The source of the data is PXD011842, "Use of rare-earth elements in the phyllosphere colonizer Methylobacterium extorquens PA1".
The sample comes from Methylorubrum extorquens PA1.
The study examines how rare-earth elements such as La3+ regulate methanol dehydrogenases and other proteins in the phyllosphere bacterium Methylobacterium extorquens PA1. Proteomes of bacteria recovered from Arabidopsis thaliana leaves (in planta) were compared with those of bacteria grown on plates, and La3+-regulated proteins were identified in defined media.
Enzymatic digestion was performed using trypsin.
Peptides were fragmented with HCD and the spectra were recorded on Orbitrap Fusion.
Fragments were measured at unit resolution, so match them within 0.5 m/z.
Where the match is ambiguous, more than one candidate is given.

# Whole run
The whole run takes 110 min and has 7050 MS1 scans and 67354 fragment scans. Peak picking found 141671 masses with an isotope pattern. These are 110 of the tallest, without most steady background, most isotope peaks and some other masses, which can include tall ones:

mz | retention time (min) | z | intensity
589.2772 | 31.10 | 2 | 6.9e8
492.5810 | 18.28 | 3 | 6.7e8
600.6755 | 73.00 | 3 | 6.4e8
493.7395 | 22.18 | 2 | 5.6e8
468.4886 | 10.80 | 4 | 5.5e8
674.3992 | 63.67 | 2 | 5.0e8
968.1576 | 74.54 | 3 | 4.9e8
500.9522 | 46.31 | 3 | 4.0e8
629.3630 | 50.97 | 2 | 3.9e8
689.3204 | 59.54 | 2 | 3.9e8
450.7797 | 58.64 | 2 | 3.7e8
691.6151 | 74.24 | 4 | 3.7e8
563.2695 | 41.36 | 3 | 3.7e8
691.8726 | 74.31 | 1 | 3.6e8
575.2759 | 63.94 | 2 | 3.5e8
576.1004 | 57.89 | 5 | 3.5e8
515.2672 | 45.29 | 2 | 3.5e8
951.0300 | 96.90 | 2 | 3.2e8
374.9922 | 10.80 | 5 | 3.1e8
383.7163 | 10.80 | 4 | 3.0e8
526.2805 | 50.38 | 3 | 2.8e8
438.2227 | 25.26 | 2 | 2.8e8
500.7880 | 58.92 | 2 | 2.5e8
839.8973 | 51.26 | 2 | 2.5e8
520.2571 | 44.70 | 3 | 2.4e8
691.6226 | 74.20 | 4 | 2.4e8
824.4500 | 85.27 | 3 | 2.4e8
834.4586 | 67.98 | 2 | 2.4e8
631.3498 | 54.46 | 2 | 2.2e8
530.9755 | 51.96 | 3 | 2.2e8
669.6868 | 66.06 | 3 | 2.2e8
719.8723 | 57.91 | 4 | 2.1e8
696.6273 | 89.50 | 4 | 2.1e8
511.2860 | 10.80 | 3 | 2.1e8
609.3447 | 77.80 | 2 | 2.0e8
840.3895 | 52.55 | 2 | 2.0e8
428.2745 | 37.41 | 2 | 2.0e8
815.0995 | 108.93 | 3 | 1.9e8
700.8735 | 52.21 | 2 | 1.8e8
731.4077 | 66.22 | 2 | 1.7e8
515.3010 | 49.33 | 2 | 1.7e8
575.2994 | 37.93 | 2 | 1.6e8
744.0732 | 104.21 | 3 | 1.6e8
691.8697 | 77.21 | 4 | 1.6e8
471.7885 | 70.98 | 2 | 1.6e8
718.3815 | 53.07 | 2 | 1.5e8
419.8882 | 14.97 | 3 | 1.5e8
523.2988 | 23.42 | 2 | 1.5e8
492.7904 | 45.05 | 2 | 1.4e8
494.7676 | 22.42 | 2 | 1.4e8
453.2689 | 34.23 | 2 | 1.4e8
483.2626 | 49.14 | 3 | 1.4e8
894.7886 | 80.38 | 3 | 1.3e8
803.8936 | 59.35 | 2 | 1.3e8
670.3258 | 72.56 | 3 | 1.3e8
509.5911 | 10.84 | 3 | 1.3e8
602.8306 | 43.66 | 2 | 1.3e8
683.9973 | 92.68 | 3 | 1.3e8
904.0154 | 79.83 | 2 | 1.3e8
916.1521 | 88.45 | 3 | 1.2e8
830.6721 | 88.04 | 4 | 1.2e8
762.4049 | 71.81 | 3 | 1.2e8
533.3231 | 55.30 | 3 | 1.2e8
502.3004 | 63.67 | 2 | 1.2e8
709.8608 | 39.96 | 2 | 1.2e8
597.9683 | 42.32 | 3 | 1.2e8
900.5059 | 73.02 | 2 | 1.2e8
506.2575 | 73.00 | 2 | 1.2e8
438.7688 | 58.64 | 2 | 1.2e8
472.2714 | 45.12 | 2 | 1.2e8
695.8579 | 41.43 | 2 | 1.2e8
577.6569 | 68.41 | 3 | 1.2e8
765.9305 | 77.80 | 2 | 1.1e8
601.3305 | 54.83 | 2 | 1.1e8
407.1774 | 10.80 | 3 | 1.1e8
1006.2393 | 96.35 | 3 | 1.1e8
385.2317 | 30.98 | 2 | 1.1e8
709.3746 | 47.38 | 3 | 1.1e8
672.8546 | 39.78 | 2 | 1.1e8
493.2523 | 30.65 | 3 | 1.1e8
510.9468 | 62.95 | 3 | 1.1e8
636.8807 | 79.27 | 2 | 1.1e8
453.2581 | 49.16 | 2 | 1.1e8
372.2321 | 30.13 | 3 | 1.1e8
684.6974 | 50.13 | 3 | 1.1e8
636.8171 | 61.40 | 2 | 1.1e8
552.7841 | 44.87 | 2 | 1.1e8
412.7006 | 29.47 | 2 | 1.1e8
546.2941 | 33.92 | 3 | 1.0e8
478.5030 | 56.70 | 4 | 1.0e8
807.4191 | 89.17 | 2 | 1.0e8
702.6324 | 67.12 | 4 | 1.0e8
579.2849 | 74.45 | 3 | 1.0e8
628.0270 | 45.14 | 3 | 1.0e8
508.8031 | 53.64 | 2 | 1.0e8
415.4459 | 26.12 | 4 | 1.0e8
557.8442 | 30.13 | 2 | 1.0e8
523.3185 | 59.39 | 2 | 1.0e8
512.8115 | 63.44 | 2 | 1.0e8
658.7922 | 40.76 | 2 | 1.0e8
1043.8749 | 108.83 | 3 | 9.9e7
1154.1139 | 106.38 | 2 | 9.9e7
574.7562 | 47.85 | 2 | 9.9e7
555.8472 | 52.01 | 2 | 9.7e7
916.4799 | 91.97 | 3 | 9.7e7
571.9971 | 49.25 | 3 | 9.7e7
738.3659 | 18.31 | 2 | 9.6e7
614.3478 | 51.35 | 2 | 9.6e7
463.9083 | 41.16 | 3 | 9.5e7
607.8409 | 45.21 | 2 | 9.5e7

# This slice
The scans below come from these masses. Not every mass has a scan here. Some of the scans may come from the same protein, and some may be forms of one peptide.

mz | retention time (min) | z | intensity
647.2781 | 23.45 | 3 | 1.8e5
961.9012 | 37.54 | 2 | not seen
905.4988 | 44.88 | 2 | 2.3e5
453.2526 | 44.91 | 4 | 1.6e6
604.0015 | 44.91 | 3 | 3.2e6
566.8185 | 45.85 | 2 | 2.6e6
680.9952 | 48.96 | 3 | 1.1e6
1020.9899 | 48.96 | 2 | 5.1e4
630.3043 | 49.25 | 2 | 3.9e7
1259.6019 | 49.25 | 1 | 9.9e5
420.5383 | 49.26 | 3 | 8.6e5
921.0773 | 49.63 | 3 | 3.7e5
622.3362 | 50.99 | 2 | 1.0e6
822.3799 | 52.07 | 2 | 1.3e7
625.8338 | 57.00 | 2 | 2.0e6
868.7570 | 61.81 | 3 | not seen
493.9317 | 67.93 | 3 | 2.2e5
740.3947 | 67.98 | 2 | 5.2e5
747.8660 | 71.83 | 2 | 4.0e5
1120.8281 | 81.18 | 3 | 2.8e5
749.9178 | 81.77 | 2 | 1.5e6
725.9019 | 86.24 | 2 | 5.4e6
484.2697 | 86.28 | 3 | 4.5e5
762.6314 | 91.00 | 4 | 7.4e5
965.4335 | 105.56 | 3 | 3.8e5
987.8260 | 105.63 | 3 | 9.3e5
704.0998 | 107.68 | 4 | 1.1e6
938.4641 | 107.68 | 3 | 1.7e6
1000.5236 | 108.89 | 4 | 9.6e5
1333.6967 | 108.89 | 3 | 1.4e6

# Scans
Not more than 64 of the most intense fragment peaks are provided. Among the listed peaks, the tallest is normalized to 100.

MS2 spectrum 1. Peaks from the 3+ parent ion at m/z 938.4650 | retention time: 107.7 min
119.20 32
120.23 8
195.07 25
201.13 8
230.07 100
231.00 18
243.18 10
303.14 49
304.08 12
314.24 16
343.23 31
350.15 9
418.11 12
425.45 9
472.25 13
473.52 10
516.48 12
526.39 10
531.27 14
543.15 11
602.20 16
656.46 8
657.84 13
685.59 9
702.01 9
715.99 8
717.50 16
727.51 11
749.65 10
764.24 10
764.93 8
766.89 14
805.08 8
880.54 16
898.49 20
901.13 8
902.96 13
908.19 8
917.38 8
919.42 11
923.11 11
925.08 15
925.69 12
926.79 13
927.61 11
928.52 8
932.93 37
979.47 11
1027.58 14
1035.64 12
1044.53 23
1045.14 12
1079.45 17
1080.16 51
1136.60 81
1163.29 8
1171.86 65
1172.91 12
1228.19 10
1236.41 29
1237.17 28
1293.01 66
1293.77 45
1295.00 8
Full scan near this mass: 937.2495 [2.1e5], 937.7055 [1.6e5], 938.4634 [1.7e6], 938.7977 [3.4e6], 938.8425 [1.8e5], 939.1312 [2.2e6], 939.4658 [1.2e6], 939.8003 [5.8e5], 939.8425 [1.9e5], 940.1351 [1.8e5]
Fragment ions: 303.14 = y2 +QR; 418.11 = y3 +D; 531.27 = y4 +L; 602.20 = y5 +A; 717.50 = y6 +D; 880.54 = y7 +Y; 1027.58 = y8 +F; 979.47 = y16^2; 1079.45 = y18^2 +AE; 1171.86 = y20^2 +AL; 1236.41 = y21^2 +E; 1293.01 = y22^2 +L; 230.07 = b2 +TQ; 343.23 = b3 +L; 472.25 = b4 +E; 543.15 = b5 +A; 656.46 = b6 +L; 727.51 = b7 +A
Peptide matches:
1) TQLEALAENVRDFGIEFYDALDQR, 99%

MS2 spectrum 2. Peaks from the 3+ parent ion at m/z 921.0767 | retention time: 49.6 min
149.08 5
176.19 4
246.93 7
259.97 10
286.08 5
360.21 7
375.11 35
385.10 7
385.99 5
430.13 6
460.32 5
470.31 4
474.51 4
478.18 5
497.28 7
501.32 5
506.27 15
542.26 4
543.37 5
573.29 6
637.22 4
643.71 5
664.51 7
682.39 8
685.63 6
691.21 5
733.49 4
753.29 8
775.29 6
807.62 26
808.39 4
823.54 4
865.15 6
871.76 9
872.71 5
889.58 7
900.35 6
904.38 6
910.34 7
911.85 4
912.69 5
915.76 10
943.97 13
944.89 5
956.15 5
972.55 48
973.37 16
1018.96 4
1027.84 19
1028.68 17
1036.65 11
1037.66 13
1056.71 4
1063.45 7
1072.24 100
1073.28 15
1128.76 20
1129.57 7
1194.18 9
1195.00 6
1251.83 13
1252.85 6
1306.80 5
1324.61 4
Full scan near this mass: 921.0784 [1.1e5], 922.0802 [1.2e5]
Fragment ions: 542.26 = y5; 807.62 = y16^2; 865.15 = y17^2 +D; 915.76 = y18^2 +T; 943.97 = y19^2 +G; 972.55 = y20^2 +G; 1036.65 = y21^2 +Q; 1072.24 = y22^2 +A; 1128.76 = y23^2 +I; 1194.18 = y24^2 +M; 1251.83 = y25^2 +D; 259.97 = b2 +MQ; 375.11 = b3 +D; 506.27 = b4 +M; 871.76 = y26-H2O^3 or y26-NH3^3; 1027.84 = y21-H2O^2 or y21-NH3^2
Peptide matches:
1) MQDMIAQGGTDGESAETGPDLDRGPGR, 90%

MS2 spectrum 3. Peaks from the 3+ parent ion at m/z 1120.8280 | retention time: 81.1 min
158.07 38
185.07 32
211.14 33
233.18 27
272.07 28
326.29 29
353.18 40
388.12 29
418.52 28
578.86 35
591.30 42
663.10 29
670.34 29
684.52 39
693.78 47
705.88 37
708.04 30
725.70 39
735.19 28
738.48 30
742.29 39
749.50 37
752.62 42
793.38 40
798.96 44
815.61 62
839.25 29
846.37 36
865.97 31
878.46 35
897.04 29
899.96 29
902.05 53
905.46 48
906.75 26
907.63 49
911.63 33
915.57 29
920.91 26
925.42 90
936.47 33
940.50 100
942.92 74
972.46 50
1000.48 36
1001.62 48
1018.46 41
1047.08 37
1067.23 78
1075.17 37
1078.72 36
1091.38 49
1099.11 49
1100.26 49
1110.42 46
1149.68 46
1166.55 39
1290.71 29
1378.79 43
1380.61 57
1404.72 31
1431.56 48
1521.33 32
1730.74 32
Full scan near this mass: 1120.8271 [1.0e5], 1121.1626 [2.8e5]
Fragment ions: 233.18 = y2 +LT; 1078.72 = y9; 1149.68 = y10 +A; 1378.79 = y13 +GAT; 725.70 = y14^2 +A; 865.97 = y17^2 +PLA; 1404.72 = y28^2; 738.48 = b6; 940.50 = b8 +MA; 815.61 = b15^2; 920.91 = b17^2 +PL; 1000.48 = b29^3
Peptide matches:
1) FRTFEGMASASEEDAPLAAGATAFDSHDDELT with an M+1 precursor, 90%

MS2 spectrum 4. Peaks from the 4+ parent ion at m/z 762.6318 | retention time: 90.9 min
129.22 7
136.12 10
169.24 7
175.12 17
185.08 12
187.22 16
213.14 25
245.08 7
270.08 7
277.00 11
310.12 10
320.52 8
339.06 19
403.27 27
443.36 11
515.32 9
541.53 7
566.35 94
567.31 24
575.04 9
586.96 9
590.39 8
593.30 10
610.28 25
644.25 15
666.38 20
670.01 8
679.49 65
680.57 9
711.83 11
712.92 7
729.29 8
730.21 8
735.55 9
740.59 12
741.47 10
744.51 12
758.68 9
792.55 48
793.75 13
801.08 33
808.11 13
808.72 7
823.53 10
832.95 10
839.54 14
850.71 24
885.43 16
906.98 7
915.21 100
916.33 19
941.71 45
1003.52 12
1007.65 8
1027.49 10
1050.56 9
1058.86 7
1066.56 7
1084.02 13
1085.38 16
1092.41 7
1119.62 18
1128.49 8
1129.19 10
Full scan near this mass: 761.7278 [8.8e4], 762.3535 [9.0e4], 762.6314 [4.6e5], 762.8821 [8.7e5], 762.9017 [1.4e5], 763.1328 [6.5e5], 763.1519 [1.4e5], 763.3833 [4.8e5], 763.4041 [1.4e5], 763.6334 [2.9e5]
Fragment ions: 175.12 = y1 +R; 403.27 = y3 +ID; 566.35 = y4 +Y; 679.49 = y5 +L; 792.55 = y6 +L; 801.08 = b13^2; 850.71 = b14^2 +V; 915.21 = b15^2 +E; 729.29 = b19^3; 1128.49 = b20^2 +A; 1084.02 = b19-H2O^2; 1119.62 = b20-H2O^2; 187.22 = a2; 136.12 = imm. Y; 567.31 = y4+i; 680.57 = y5+i; 793.75 = y6+i
Peptide matches:
1) TLYDKIWDDHVVDVEPDGSALLYIDR, 90%

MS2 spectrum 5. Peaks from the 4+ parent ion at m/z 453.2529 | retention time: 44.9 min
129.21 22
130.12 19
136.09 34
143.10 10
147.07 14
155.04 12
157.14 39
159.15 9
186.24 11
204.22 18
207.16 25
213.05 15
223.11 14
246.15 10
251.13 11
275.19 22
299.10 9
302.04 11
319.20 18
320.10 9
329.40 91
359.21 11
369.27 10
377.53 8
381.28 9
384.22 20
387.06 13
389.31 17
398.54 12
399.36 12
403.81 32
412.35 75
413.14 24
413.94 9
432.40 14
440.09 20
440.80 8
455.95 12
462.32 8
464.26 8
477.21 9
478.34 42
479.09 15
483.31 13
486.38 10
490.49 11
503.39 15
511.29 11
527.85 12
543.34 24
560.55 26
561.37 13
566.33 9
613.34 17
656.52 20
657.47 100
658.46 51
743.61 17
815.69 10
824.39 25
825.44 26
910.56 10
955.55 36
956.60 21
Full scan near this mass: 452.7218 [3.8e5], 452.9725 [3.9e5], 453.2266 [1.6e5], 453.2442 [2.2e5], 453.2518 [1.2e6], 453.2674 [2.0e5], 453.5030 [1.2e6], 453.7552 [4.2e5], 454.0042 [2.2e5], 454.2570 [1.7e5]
Fragment ions: 147.07 = y1 +K; 246.15 = y2 +V; 359.21 = y3 +L; 503.39 = y5 +SG; 560.55 = y6 +G; 657.47 = y7 +P; 329.40 = y7^2; 377.53 = b7^2; 824.39 = b8 +A; 955.55 = b9 +M; 478.34 = b9^2; 527.85 = b10^2 +V; 129.21 = y1-H2O; 399.36 = y4-NH3; 486.38 = y5-NH3; 543.34 = y6-NH3; 462.32 = b4-H2O; 658.46 = y7+i; 956.60 = b9+i
Peptide matches:
1) KVHDSVSAMVVPGSGLVK, 99%

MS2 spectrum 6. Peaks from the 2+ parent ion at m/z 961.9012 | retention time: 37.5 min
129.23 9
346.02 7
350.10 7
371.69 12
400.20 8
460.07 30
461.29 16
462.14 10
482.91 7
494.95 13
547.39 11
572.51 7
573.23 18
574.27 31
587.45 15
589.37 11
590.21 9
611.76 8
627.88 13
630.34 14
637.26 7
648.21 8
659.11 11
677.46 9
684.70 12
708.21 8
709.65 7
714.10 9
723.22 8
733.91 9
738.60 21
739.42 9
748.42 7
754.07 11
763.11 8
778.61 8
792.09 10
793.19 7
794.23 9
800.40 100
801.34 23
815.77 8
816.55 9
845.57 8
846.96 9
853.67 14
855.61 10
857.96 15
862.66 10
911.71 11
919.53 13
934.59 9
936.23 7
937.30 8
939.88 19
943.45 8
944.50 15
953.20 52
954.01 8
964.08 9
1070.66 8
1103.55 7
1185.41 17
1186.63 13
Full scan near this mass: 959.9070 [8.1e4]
Fragment ions: 738.60 = y7; 853.67 = y8 +D; 800.40 = y15^2; 857.96 = y16^2 +D; 1070.66 = b10; 763.11 = y14-H2O^2; 953.20 = p-H2O^2; 739.42 = y7+i
Peptide matches:
1) [Gln->pyro-Glu]-QPDGTMGERDDGYTAGNR, 90%

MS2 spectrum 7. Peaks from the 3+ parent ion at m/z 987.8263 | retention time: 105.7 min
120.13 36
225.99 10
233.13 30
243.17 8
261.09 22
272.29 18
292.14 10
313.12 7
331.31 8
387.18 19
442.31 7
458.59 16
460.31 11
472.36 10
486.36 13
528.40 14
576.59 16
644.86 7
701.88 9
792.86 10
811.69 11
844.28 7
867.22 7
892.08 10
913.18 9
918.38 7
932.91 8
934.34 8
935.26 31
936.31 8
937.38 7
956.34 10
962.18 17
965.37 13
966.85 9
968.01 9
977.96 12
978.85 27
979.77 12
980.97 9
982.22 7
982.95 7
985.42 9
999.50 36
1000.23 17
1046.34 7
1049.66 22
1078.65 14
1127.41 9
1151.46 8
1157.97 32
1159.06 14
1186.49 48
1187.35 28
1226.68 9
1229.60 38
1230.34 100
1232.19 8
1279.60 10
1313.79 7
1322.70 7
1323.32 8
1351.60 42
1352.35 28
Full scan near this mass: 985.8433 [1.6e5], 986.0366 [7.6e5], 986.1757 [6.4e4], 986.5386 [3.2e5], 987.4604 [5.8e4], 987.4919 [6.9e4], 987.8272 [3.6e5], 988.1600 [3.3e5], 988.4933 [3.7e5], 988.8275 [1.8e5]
Fragment ions: 272.29 = y2 +PR; 792.86 = y14^2; 935.26 = y17^2 +GEV; 999.50 = y18^2 +E; 1157.97 = y21^2 +GC[Carbamidomethyl]V; 1186.49 = y22^2 +G; 1229.60 = y23^2 +S; 1322.70 = y25^2 +SV; 1351.60 = y26^2 +G; 261.09 = b2 +FL; 1279.60 = b13; 1313.79 = y25-H2O^2; 387.18 = b4-H2O; 486.36 = b5-H2O; 233.13 = a2; 243.17 = b2-H2O or y4^2; 120.13 = imm. F
Peptide matches:
1) FLGSVSGGC[Carbamidomethyl]VEGEVITEALDVIEDGRPR, 90%

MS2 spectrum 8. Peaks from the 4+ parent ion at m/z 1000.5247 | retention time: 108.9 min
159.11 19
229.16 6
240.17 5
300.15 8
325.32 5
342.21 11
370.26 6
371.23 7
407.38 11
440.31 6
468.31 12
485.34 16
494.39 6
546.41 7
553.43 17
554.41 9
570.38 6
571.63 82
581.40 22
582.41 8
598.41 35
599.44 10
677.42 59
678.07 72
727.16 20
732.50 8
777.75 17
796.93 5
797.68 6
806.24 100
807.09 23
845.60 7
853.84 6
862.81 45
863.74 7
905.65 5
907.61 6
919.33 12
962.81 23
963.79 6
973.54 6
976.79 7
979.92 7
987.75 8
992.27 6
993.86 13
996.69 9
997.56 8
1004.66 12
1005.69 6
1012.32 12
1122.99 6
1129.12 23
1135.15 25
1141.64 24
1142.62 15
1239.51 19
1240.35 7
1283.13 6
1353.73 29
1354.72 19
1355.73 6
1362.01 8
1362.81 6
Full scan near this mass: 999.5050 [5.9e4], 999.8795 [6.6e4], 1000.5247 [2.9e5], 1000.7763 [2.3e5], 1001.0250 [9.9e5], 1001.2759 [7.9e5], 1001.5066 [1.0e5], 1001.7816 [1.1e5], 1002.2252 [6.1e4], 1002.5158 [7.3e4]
Fragment ions: 546.41 = y4; 732.50 = y6 +AD; 845.60 = y7 +I; 973.54 = y8 +Q; 1141.64 = y10 +PA; 571.63 = y10^2; 1353.73 = y12 +PD; 727.16 = y13^2 +V; 777.75 = y14^2 +T; 806.24 = y15^2 +G; 862.81 = y16^2 +L; 919.33 = y17^2 +I; 962.81 = y18^2 +S; 1012.32 = y19^2 +V; 1239.51 = y23^2; 1362.01 = y26^2 +GTS; 229.16 = b2 +LD; 300.15 = b3 +A; 371.23 = b4 +A; 485.34 = b5 +N; 598.41 = b6 +L; 905.65 = b9 +PPL; 1004.66 = b10 +V; 468.31 = b5-NH3; 581.40 = b6-NH3; 570.38 = a6; 677.42 = b7-H2O or y12^2; 159.11 = imm. W; 582.41 = b6-NH3+i; 599.44 = b6+i; 1005.69 = b10+i; 1142.62 = y10+i; 1354.72 = y12+i
Peptide matches:
1) LDAANLPPLVSWGTSPEDIVSILGTVPDPAQIADENKR, 99%

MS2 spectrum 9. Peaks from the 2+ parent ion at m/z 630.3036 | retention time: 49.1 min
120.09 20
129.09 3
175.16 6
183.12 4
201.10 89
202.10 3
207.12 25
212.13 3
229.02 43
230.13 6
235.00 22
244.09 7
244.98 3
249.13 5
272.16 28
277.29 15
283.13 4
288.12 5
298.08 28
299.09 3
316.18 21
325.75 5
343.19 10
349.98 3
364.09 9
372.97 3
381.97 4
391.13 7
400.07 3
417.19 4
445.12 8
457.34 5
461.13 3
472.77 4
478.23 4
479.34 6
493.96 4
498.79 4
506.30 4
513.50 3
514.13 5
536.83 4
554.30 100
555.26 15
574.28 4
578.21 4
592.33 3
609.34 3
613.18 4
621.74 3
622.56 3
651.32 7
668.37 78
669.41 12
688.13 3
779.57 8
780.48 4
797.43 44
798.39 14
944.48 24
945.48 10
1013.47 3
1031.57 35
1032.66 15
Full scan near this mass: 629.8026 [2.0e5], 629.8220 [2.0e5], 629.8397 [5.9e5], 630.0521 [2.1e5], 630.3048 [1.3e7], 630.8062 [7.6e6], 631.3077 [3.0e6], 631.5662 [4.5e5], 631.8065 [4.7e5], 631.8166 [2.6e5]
Fragment ions: 175.16 = y1 +R; 272.16 = y2 +P; 343.19 = y3 +A; 457.34 = y4 +N; 554.30 = y5 +P; 668.37 = y6 +N; 797.43 = y7 +E; 944.48 = y8 +F; 472.77 = y8^2; 1031.57 = y9 +S; 229.02 = b2 +DL; 316.18 = b3 +S; 592.33 = b5 +FE; 651.32 = y6-NH3; 1013.47 = y9-H2O; 298.08 = b3-H2O; 445.12 = b4-H2O; 574.28 = b5-H2O; 201.10 = a2; 288.12 = a3; 120.09 = imm. F; 555.26 = y5+i; 669.41 = y6+i; 798.39 = y7+i; 945.48 = y8+i; 1032.66 = y9+i
Peptide matches:
1) DLSFENPNAPR, 99%

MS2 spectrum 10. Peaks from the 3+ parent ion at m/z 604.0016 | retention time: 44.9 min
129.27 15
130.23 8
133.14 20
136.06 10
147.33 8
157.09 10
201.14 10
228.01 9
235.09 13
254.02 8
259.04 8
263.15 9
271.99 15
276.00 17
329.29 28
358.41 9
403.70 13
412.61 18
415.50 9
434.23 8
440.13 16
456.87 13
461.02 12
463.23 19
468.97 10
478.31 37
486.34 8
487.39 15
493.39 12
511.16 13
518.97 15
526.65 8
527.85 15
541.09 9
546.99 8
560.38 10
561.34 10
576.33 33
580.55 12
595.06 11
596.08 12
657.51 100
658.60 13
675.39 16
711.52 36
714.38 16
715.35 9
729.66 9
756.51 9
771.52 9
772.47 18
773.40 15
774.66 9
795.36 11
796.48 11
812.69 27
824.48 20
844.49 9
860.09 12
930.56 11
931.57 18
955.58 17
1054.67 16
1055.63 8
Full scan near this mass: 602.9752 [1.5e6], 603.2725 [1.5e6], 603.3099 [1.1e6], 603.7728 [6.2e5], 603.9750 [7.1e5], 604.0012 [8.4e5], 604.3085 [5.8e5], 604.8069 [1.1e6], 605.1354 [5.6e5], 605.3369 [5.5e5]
Same neutral mass as scan 5, at another charge and at about the same time. Shared peaks include scan 5's b8, b9, b9^2, b10^2, y1, y6 and y7.
Fragment ions: 147.33 = y1 +K; 560.38 = y6; 657.51 = y7 +P; 756.51 = y8 +V; 824.48 = b8; 955.58 = b9 +M; 478.31 = b9^2; 1054.67 = b10 +V; 527.85 = b10^2; 129.27 = y1-H2O; 486.34 = y5-NH3; 463.23 = b4-NH3; 518.97 = b10-H2O^2; 658.60 = y7+i; 1055.63 = b10+i
Peptide matches:
1) KVHDSVSAMVVPGSGLVK, 90%

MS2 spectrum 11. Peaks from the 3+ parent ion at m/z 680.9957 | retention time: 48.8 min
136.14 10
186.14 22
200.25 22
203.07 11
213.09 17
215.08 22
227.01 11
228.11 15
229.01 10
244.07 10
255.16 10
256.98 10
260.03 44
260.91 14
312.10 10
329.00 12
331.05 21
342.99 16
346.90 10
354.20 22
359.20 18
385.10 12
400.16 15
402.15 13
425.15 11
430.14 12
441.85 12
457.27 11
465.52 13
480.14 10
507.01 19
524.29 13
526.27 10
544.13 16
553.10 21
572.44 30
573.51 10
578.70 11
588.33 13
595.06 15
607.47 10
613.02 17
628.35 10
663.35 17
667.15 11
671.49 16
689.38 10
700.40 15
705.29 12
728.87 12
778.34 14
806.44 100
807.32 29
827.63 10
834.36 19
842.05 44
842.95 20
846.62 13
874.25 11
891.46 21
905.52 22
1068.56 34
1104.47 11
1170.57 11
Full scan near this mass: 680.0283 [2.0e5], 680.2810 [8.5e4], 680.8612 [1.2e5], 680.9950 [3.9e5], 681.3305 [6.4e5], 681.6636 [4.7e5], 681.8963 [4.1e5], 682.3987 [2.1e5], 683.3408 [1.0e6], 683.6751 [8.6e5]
Fragment ions: 244.07 = y2 +PK; 400.16 = y3 +R; 457.27 = y4 +G; 572.44 = y5 +N[Deamidated]; 671.49 = y6 +V; 834.36 = y7 +Y; 905.52 = y8 +A; 1068.56 = y9 +Y; 700.40 = y12^2 +ETT; 806.44 = y14^2 +PD; 842.05 = y15^2 +A; 891.46 = y16^2 +V; 260.03 = b3 +AGM; 359.20 = b4 +V; 430.14 = b5 +A; 136.14 = imm. Y; 573.51 = y5+i
Peptide matches:
1) AGMVAPDETTYAYVN[Deamidated]GRPK, 98%

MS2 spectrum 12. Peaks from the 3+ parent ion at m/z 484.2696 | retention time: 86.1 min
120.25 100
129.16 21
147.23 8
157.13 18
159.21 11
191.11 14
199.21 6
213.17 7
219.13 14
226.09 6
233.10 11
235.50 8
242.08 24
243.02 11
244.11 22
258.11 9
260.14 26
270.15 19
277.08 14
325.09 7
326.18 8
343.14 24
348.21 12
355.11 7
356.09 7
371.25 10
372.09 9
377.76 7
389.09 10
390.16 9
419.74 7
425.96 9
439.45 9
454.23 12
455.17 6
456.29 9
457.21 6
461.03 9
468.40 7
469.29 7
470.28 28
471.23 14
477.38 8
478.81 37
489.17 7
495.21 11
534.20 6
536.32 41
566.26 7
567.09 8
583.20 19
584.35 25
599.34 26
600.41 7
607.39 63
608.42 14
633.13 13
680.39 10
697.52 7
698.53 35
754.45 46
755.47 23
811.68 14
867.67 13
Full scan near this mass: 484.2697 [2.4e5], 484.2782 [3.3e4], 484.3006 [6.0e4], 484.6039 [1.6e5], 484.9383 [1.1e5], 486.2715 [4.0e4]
Fragment ions: 147.23 = y1 +K; 260.14 = y2 +L; 536.32 = y4 +FE; 607.39 = y5 +A; 754.45 = y6 +F; 377.76 = y6^2; 867.67 = y7 +L; 356.09 = b3 +IQN; 584.35 = b5 +EV; 697.52 = b6 +L; 129.16 = y1-H2O; 371.25 = y3-H2O; 566.26 = b5-H2O; 120.25 = imm. F; 608.42 = y5+i; 755.47 = y6+i
Peptide matches:
1) IQNEVLFAFELK, 99%

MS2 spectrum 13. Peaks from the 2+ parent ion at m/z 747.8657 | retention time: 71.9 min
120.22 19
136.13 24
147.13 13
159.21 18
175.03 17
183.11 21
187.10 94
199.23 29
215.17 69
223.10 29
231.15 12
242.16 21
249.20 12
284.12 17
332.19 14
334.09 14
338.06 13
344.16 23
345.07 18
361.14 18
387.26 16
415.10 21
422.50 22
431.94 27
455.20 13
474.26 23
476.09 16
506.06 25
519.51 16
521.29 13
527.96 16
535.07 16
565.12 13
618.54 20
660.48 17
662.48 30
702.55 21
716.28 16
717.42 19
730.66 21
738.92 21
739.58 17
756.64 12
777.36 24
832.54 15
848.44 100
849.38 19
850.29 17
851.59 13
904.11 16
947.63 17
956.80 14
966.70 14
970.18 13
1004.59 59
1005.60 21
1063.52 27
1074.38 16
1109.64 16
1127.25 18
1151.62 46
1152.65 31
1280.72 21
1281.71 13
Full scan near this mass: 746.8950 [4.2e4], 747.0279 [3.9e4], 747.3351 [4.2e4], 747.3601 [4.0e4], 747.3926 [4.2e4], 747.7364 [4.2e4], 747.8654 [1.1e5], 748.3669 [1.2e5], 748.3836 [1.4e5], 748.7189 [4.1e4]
Fragment ions: 175.03 = y1 +R; 361.14 = y2 +W; 662.48 = y5 +ETA; 777.36 = y6 +D; 848.44 = y7 +A; 947.63 = y8 +V; 1004.59 = y9 +G; 1151.62 = y10 +F; 1280.72 = y11 +E; 215.17 = b2 +TL; 1063.52 = b10; 187.10 = a2; 344.16 = b3 or y2-NH3; 474.26 = y8^2 or b4-NH3; 738.92 = p-H2O^2; 120.22 = imm. F; 159.21 = imm. W; 849.38 = y7+i; 1005.60 = y9+i; 1152.65 = y10+i; 1281.71 = y11+i
Peptide matches:
1) TLEFGVADETAWR, 99%

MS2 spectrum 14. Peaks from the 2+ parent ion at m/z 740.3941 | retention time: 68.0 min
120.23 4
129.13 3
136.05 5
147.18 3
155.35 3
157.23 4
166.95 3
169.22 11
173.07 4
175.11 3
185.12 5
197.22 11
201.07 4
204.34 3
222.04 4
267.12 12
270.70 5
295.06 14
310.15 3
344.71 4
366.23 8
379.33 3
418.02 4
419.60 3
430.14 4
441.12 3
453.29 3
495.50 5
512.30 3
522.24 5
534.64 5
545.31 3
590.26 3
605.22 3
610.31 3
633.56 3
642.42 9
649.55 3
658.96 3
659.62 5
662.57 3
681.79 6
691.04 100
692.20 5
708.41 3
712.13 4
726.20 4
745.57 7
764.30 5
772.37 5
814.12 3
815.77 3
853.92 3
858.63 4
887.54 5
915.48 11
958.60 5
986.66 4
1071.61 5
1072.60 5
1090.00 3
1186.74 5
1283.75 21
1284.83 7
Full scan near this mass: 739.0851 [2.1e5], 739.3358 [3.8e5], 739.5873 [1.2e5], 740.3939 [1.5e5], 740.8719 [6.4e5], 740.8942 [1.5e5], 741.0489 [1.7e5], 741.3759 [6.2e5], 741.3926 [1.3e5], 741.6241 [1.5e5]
Fragment ions: 175.11 = y1 +R; 545.31 = y5; 887.54 = y8 +DQV; 958.60 = y9 +A; 1071.61 = y10 +L; 1186.74 = y11 +D; 1283.75 = y12 +P; 642.42 = y12^2; 691.04 = y13^2 +P; 197.22 = b2 +VP; 522.24 = b5 +PDL; 708.41 = b7 +AD; 157.23 = y1-H2O; 169.22 = a2; 1284.83 = y12+i
Peptide matches:
1) VPPDLADQVAEGLR, 99%

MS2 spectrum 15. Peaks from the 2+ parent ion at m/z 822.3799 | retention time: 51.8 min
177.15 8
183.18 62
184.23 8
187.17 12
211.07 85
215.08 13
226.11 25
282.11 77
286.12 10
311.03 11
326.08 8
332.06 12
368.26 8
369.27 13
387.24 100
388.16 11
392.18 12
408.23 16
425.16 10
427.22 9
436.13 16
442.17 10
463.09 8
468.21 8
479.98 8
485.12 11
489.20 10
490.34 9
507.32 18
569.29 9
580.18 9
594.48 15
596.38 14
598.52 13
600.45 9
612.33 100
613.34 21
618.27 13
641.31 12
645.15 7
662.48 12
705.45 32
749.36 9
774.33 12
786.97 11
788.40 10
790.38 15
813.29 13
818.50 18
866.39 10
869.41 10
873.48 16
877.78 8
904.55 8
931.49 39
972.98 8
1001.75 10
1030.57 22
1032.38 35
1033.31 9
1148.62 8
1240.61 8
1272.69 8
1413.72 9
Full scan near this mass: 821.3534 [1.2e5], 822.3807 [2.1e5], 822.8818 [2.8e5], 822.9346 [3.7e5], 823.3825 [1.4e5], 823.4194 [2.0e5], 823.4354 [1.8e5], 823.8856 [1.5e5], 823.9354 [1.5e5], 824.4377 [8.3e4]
Fragment ions: 177.15 = y2 +AS; 387.24 = y4 +PL; 612.33 = y7 +PGA; 392.18 = b3 +MME; 463.09 = b4 +A; 662.48 = b6 +QA; 790.38 = b7 +Q; 904.55 = b9 +GG; 1032.38 = b10 +Q; 369.27 = y4-H2O; 645.15 = b6-NH3; 1240.61 = b13-NH3; 813.29 = p-H2O^2; 388.16 = y4+i; 613.34 = y7+i; 1033.31 = b10+i
Peptide matches:
1) MMEAQAQGGQPGAPLAS, 99%

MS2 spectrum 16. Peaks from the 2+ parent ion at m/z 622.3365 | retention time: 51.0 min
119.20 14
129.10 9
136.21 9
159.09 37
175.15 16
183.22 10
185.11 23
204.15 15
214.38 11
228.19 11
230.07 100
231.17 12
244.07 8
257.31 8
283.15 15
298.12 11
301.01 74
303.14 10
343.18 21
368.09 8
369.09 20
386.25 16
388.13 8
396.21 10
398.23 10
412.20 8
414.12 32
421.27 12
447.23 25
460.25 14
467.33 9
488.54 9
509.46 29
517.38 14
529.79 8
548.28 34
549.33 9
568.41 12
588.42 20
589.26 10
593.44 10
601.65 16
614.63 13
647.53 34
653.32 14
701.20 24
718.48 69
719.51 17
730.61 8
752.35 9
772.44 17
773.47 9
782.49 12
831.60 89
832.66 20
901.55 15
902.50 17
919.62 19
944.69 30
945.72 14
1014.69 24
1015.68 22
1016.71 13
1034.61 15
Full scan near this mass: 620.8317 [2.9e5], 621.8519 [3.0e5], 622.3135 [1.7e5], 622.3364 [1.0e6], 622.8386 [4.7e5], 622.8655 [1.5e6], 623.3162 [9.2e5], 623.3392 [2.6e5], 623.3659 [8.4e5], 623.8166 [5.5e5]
Fragment ions: 175.15 = y1 +R; 388.13 = y3 +NV; 517.38 = y4 +E; 588.42 = y5 +A; 772.44 = y7 +AL; 901.55 = y8 +E; 1014.69 = y9 +L; 230.07 = b2 +TQ; 343.18 = b3 +L; 773.47 = y7+i
Peptide matches:
1) TQLEALAENVR, 99%

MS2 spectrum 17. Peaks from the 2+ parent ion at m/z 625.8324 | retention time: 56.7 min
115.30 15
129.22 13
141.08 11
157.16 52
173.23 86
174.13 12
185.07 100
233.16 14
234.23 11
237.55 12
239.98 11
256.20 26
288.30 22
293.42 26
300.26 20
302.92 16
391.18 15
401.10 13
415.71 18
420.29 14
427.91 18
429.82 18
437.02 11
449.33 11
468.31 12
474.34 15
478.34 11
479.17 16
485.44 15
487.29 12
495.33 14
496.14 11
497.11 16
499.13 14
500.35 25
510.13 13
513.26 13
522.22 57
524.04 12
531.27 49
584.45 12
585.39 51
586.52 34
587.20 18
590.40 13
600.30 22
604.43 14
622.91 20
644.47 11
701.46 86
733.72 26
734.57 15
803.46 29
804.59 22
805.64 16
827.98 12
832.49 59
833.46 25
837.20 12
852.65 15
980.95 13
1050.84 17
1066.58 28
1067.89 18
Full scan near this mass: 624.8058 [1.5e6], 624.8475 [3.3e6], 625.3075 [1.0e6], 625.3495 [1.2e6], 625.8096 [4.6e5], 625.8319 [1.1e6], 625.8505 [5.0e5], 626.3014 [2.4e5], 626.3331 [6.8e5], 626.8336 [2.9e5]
Fragment ions: 531.27 = y5; 644.47 = y6 +L; 701.46 = y7 +G; 832.49 = y8 +M; 1066.58 = y10 +AY; 590.40 = y11^2 +L; 185.07 = b2 +AL; 256.20 = b3 +A; 513.26 = y5-H2O; 803.46 = b8-H2O; 157.16 = a2; 391.18 = a4; 522.22 = a5; 833.46 = y8+i
Peptide matches:
1) ALAYMGLTPGTR, 99%

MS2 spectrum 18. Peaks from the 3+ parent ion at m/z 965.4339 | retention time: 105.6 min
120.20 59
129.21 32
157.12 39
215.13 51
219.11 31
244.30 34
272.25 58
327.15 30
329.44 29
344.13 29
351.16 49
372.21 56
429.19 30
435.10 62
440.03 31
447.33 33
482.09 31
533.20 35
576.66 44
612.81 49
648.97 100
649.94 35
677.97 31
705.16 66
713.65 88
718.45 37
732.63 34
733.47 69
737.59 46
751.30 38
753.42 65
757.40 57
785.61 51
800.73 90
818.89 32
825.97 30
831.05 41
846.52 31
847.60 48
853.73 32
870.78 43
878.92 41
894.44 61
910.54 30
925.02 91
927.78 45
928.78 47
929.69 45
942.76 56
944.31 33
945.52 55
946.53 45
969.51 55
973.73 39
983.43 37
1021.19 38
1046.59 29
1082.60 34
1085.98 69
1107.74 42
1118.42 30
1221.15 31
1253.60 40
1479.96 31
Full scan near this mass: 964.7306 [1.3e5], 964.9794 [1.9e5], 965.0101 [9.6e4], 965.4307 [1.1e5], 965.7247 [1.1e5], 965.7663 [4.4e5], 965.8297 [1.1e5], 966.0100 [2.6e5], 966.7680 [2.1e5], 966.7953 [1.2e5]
Fragment ions: nothing assigned
Peptide matches: unidentified

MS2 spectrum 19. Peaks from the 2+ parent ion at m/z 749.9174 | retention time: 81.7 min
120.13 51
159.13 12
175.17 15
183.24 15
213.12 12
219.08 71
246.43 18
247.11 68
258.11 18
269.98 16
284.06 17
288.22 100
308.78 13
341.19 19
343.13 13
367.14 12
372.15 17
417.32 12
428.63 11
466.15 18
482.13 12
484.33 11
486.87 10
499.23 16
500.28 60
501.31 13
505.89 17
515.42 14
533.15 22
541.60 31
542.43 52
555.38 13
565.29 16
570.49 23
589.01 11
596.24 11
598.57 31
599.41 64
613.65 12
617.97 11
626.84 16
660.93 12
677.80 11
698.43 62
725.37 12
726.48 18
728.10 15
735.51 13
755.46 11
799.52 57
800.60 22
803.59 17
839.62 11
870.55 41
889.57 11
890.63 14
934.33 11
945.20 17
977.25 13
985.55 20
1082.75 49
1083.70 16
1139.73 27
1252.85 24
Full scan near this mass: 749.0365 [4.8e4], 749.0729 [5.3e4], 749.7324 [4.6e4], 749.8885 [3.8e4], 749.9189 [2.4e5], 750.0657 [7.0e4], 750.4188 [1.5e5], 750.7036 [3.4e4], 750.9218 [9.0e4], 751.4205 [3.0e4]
Fragment ions: 175.17 = y1 +R; 288.22 = y2 +L; 500.28 = y4 +PD; 599.41 = y5 +V; 698.43 = y6 +V; 799.52 = y7 +T; 870.55 = y8 +A; 985.55 = y9 +D; 1082.75 = y10 +P; 1139.73 = y11 +G; 570.49 = y11^2; 1252.85 = y12 +L; 626.84 = y12^2; 247.11 = b2 +FV; 417.32 = b4 +LG; 219.08 = a2; 501.31 = y4+i; 800.60 = y7+i; 1083.70 = y10+i
Peptide matches:
1) FVLGPDATVVPDLR, 99%

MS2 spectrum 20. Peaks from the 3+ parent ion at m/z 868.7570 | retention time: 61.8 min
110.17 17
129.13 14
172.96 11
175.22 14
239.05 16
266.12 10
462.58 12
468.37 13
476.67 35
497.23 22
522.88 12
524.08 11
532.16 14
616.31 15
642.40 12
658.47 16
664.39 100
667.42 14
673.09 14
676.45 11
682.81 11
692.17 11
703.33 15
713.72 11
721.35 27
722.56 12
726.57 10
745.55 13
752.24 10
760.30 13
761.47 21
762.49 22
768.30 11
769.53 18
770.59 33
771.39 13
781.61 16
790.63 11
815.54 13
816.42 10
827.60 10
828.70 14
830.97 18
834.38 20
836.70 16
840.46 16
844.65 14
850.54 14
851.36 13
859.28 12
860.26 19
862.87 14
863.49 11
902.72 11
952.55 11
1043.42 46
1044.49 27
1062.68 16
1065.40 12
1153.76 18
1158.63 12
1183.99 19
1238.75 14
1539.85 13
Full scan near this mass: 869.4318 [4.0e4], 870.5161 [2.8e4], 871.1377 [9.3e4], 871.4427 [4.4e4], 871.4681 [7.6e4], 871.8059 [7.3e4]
Fragment ions: 175.22 = y1 +R; 616.31 = y6; 760.30 = y8 +SG; 1043.42 = y11 +PGE; 1158.63 = y12 +D; 1539.85 = y17; 770.59 = y17^2; 1183.99 = y24^2; 239.05 = b2 +HT; 815.54 = b7; 952.55 = b8 +H; 476.67 = b8^2; 1065.40 = b9 +L; 667.42 = b13^2; 781.61 = b15^2 +ID; 658.47 = b13-H2O^2; 862.87 = p-H2O^3; 110.17 = imm. H; 1044.49 = y11+i
Peptide matches:
1) HTYVAGWHLPGGGIDPGESGPAAMAR, 90%

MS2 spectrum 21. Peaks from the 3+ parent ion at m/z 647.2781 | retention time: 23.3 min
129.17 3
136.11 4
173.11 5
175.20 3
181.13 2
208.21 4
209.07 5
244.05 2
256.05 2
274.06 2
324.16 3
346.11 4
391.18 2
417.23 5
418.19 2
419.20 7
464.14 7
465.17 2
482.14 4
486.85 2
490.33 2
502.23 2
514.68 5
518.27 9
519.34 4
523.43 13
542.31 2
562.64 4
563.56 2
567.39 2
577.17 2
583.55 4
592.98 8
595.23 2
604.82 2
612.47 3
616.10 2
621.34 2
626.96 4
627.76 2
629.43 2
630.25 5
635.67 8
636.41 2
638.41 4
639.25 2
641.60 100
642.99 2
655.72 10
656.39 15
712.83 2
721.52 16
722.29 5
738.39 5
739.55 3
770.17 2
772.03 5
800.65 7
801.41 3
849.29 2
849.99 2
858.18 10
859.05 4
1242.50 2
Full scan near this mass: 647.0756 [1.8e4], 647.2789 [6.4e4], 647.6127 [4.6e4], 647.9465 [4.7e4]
Against scan 6, this peptide measures about 17.02 Da heavier. The peaks in common include scan 6's y7, y15^2 and y16^2.
Fragment ions: 175.20 = y1 +R; 346.11 = y3 +GN; 417.23 = y4 +A; 518.27 = y5 +T; 738.39 = y7 +GY; 655.72 = y12^2; 721.52 = y13^2 +M; 772.03 = y14^2 +T; 800.65 = y15^2 +G; 858.18 = y16^2 +D; 486.85 = b9^2; 208.21 = b2-H2O; 324.16 = b3-NH3; 482.14 = b5-NH3; 592.98 = b11-H2O^2; 641.60 = p-H2O^3; 136.11 = imm. Y; 519.34 = y5+i; 739.55 = y7+i
Peptide matches:
1) QPDGTMGERDDGYTAGNR, 99%

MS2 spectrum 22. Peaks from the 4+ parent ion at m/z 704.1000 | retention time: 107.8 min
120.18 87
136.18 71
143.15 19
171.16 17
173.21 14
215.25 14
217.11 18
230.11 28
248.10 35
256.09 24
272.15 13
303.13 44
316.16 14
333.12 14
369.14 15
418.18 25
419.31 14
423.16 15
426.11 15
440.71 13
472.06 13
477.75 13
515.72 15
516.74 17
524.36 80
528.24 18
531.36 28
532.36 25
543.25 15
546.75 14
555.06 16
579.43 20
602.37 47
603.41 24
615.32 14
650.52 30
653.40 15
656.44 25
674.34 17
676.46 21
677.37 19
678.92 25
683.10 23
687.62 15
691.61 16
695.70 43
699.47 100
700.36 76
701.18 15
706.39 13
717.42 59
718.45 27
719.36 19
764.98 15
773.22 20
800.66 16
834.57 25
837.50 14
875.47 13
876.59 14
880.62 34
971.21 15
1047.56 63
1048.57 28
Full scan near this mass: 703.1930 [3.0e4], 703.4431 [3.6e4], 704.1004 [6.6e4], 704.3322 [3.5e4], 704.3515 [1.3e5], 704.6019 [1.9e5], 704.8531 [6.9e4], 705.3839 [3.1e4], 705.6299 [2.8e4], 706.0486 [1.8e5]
The same neutral mass as scan 1, at another charge and at about the same time. Shared peaks include that scan's b5, b6, y2, y3, y4, y5, y6 and y7.
Fragment ions: 303.13 = y2 +QR; 418.18 = y3 +D; 531.36 = y4 +L; 602.37 = y5 +A; 717.42 = y6 +D; 880.62 = y7 +Y; 230.11 = b2 +TQ; 543.25 = b5 +LEA; 656.44 = b6 +L; 773.22 = b14^2; 120.18 = imm. F; 136.18 = imm. Y; 603.41 = y5+i; 718.45 = y6+i
Peptide matches:
1) TQLEALAENVRDFGIEFYDALDQR, 99%

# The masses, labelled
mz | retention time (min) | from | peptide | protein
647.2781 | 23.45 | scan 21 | QPDGTMGERDDGYTAGNR | SIMPL domain-containing protein (A0AAX3WFN9)
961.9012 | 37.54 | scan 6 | [Gln->pyro-Glu]-QPDGTMGERDDGYTAGNR | SIMPL domain-containing protein (A0AAX3WFN9)
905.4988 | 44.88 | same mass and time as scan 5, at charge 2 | KVHDSVSAMVVPGSGLVK | leuC
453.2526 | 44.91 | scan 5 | KVHDSVSAMVVPGSGLVK | leuC
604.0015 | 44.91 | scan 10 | KVHDSVSAMVVPGSGLVK | leuC
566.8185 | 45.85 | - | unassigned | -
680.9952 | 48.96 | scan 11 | AGMVAPDETTYAYVN[Deamidated]GRPK | leuC
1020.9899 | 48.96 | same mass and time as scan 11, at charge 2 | AGMVAPDETTYAYVN[Deamidated]GRPK | leuC
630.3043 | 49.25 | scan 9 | DLSFENPNAPR | secB
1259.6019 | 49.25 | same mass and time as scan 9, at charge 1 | DLSFENPNAPR | secB
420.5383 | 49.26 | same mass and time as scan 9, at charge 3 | DLSFENPNAPR | secB
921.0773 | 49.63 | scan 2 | MQDMIAQGGTDGESAETGPDLDRGPGR | YlxR domain-containing protein (A0A2N9AQR4)
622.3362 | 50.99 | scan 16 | TQLEALAENVR | leuC
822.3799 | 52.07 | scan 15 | MMEAQAQGGQPGAPLAS | secB
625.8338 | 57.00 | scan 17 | ALAYMGLTPGTR | leuC
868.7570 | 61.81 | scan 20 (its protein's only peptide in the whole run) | HTYVAGWHLPGGGIDPGESGPAAMAR | NUDIX domain-containing protein (A0AAX3WAU9) (rests on one peptide)
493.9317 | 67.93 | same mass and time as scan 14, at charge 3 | VPPDLADQVAEGLR | YlxR domain-containing protein (A0A2N9AQR4)
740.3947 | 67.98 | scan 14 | VPPDLADQVAEGLR | YlxR domain-containing protein (A0A2N9AQR4)
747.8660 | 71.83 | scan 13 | TLEFGVADETAWR | XdhC family protein (A0A1P8QJM6)
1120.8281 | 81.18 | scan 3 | FRTFEGMASASEEDAPLAAGATAFDSHDDELT with an M+1 precursor | YlxR domain-containing protein (A0A2N9AQR4)
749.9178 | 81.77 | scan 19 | FVLGPDATVVPDLR | a variant or close relative of YlxR domain-containing protein (A0A2N9AQR4)
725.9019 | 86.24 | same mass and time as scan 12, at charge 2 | IQNEVLFAFELK | secB
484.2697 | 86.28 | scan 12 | IQNEVLFAFELK | secB
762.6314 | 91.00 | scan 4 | TLYDKIWDDHVVDVEPDGSALLYIDR | leuC
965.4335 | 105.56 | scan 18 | unassigned | -
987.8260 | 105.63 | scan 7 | FLGSVSGGC[Carbamidomethyl]VEGEVITEALDVIEDGRPR | XdhC family protein (A0A1P8QJM6)
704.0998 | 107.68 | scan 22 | TQLEALAENVRDFGIEFYDALDQR | leuC
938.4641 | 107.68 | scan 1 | TQLEALAENVRDFGIEFYDALDQR | leuC
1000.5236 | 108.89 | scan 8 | LDAANLPPLVSWGTSPEDIVSILGTVPDPAQIADENKR | leuC
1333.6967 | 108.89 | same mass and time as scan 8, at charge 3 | LDAANLPPLVSWGTSPEDIVSILGTVPDPAQIADENKR | leuC

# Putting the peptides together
- Scans 1, 4, 5, 8, 10, 11, 16, 17 and 22: 7 peptides of 3-isopropylmalate dehydratase large subunit (leuC, B7KRK4, Methylorubrum extorquens). These scans cover residues 6-31, 83-106, 232-250, 281-318, 324-335 and 368-385 of its 469 residues.
- Scans 2, 3, 14 and 19: 4 peptides of YlxR domain-containing protein (TK0001_3102, A0A2N9AQR4, Methylorubrum extorquens) or of its close relatives.
- Scans 7 and 13: 2 peptides of XdhC family protein (KEC54_06030, A0A1P8QJM6, Methylorubrum extorquens). These scans cover residues 50-90 of its 107 residues.
- Scans 9, 12 and 15: 3 peptides of Protein-export protein SecB (secB, A0A1S1P824, Methylorubrum extorquens). These scans cover residues 30-40, 79-90 and 152-168 of its 168 residues.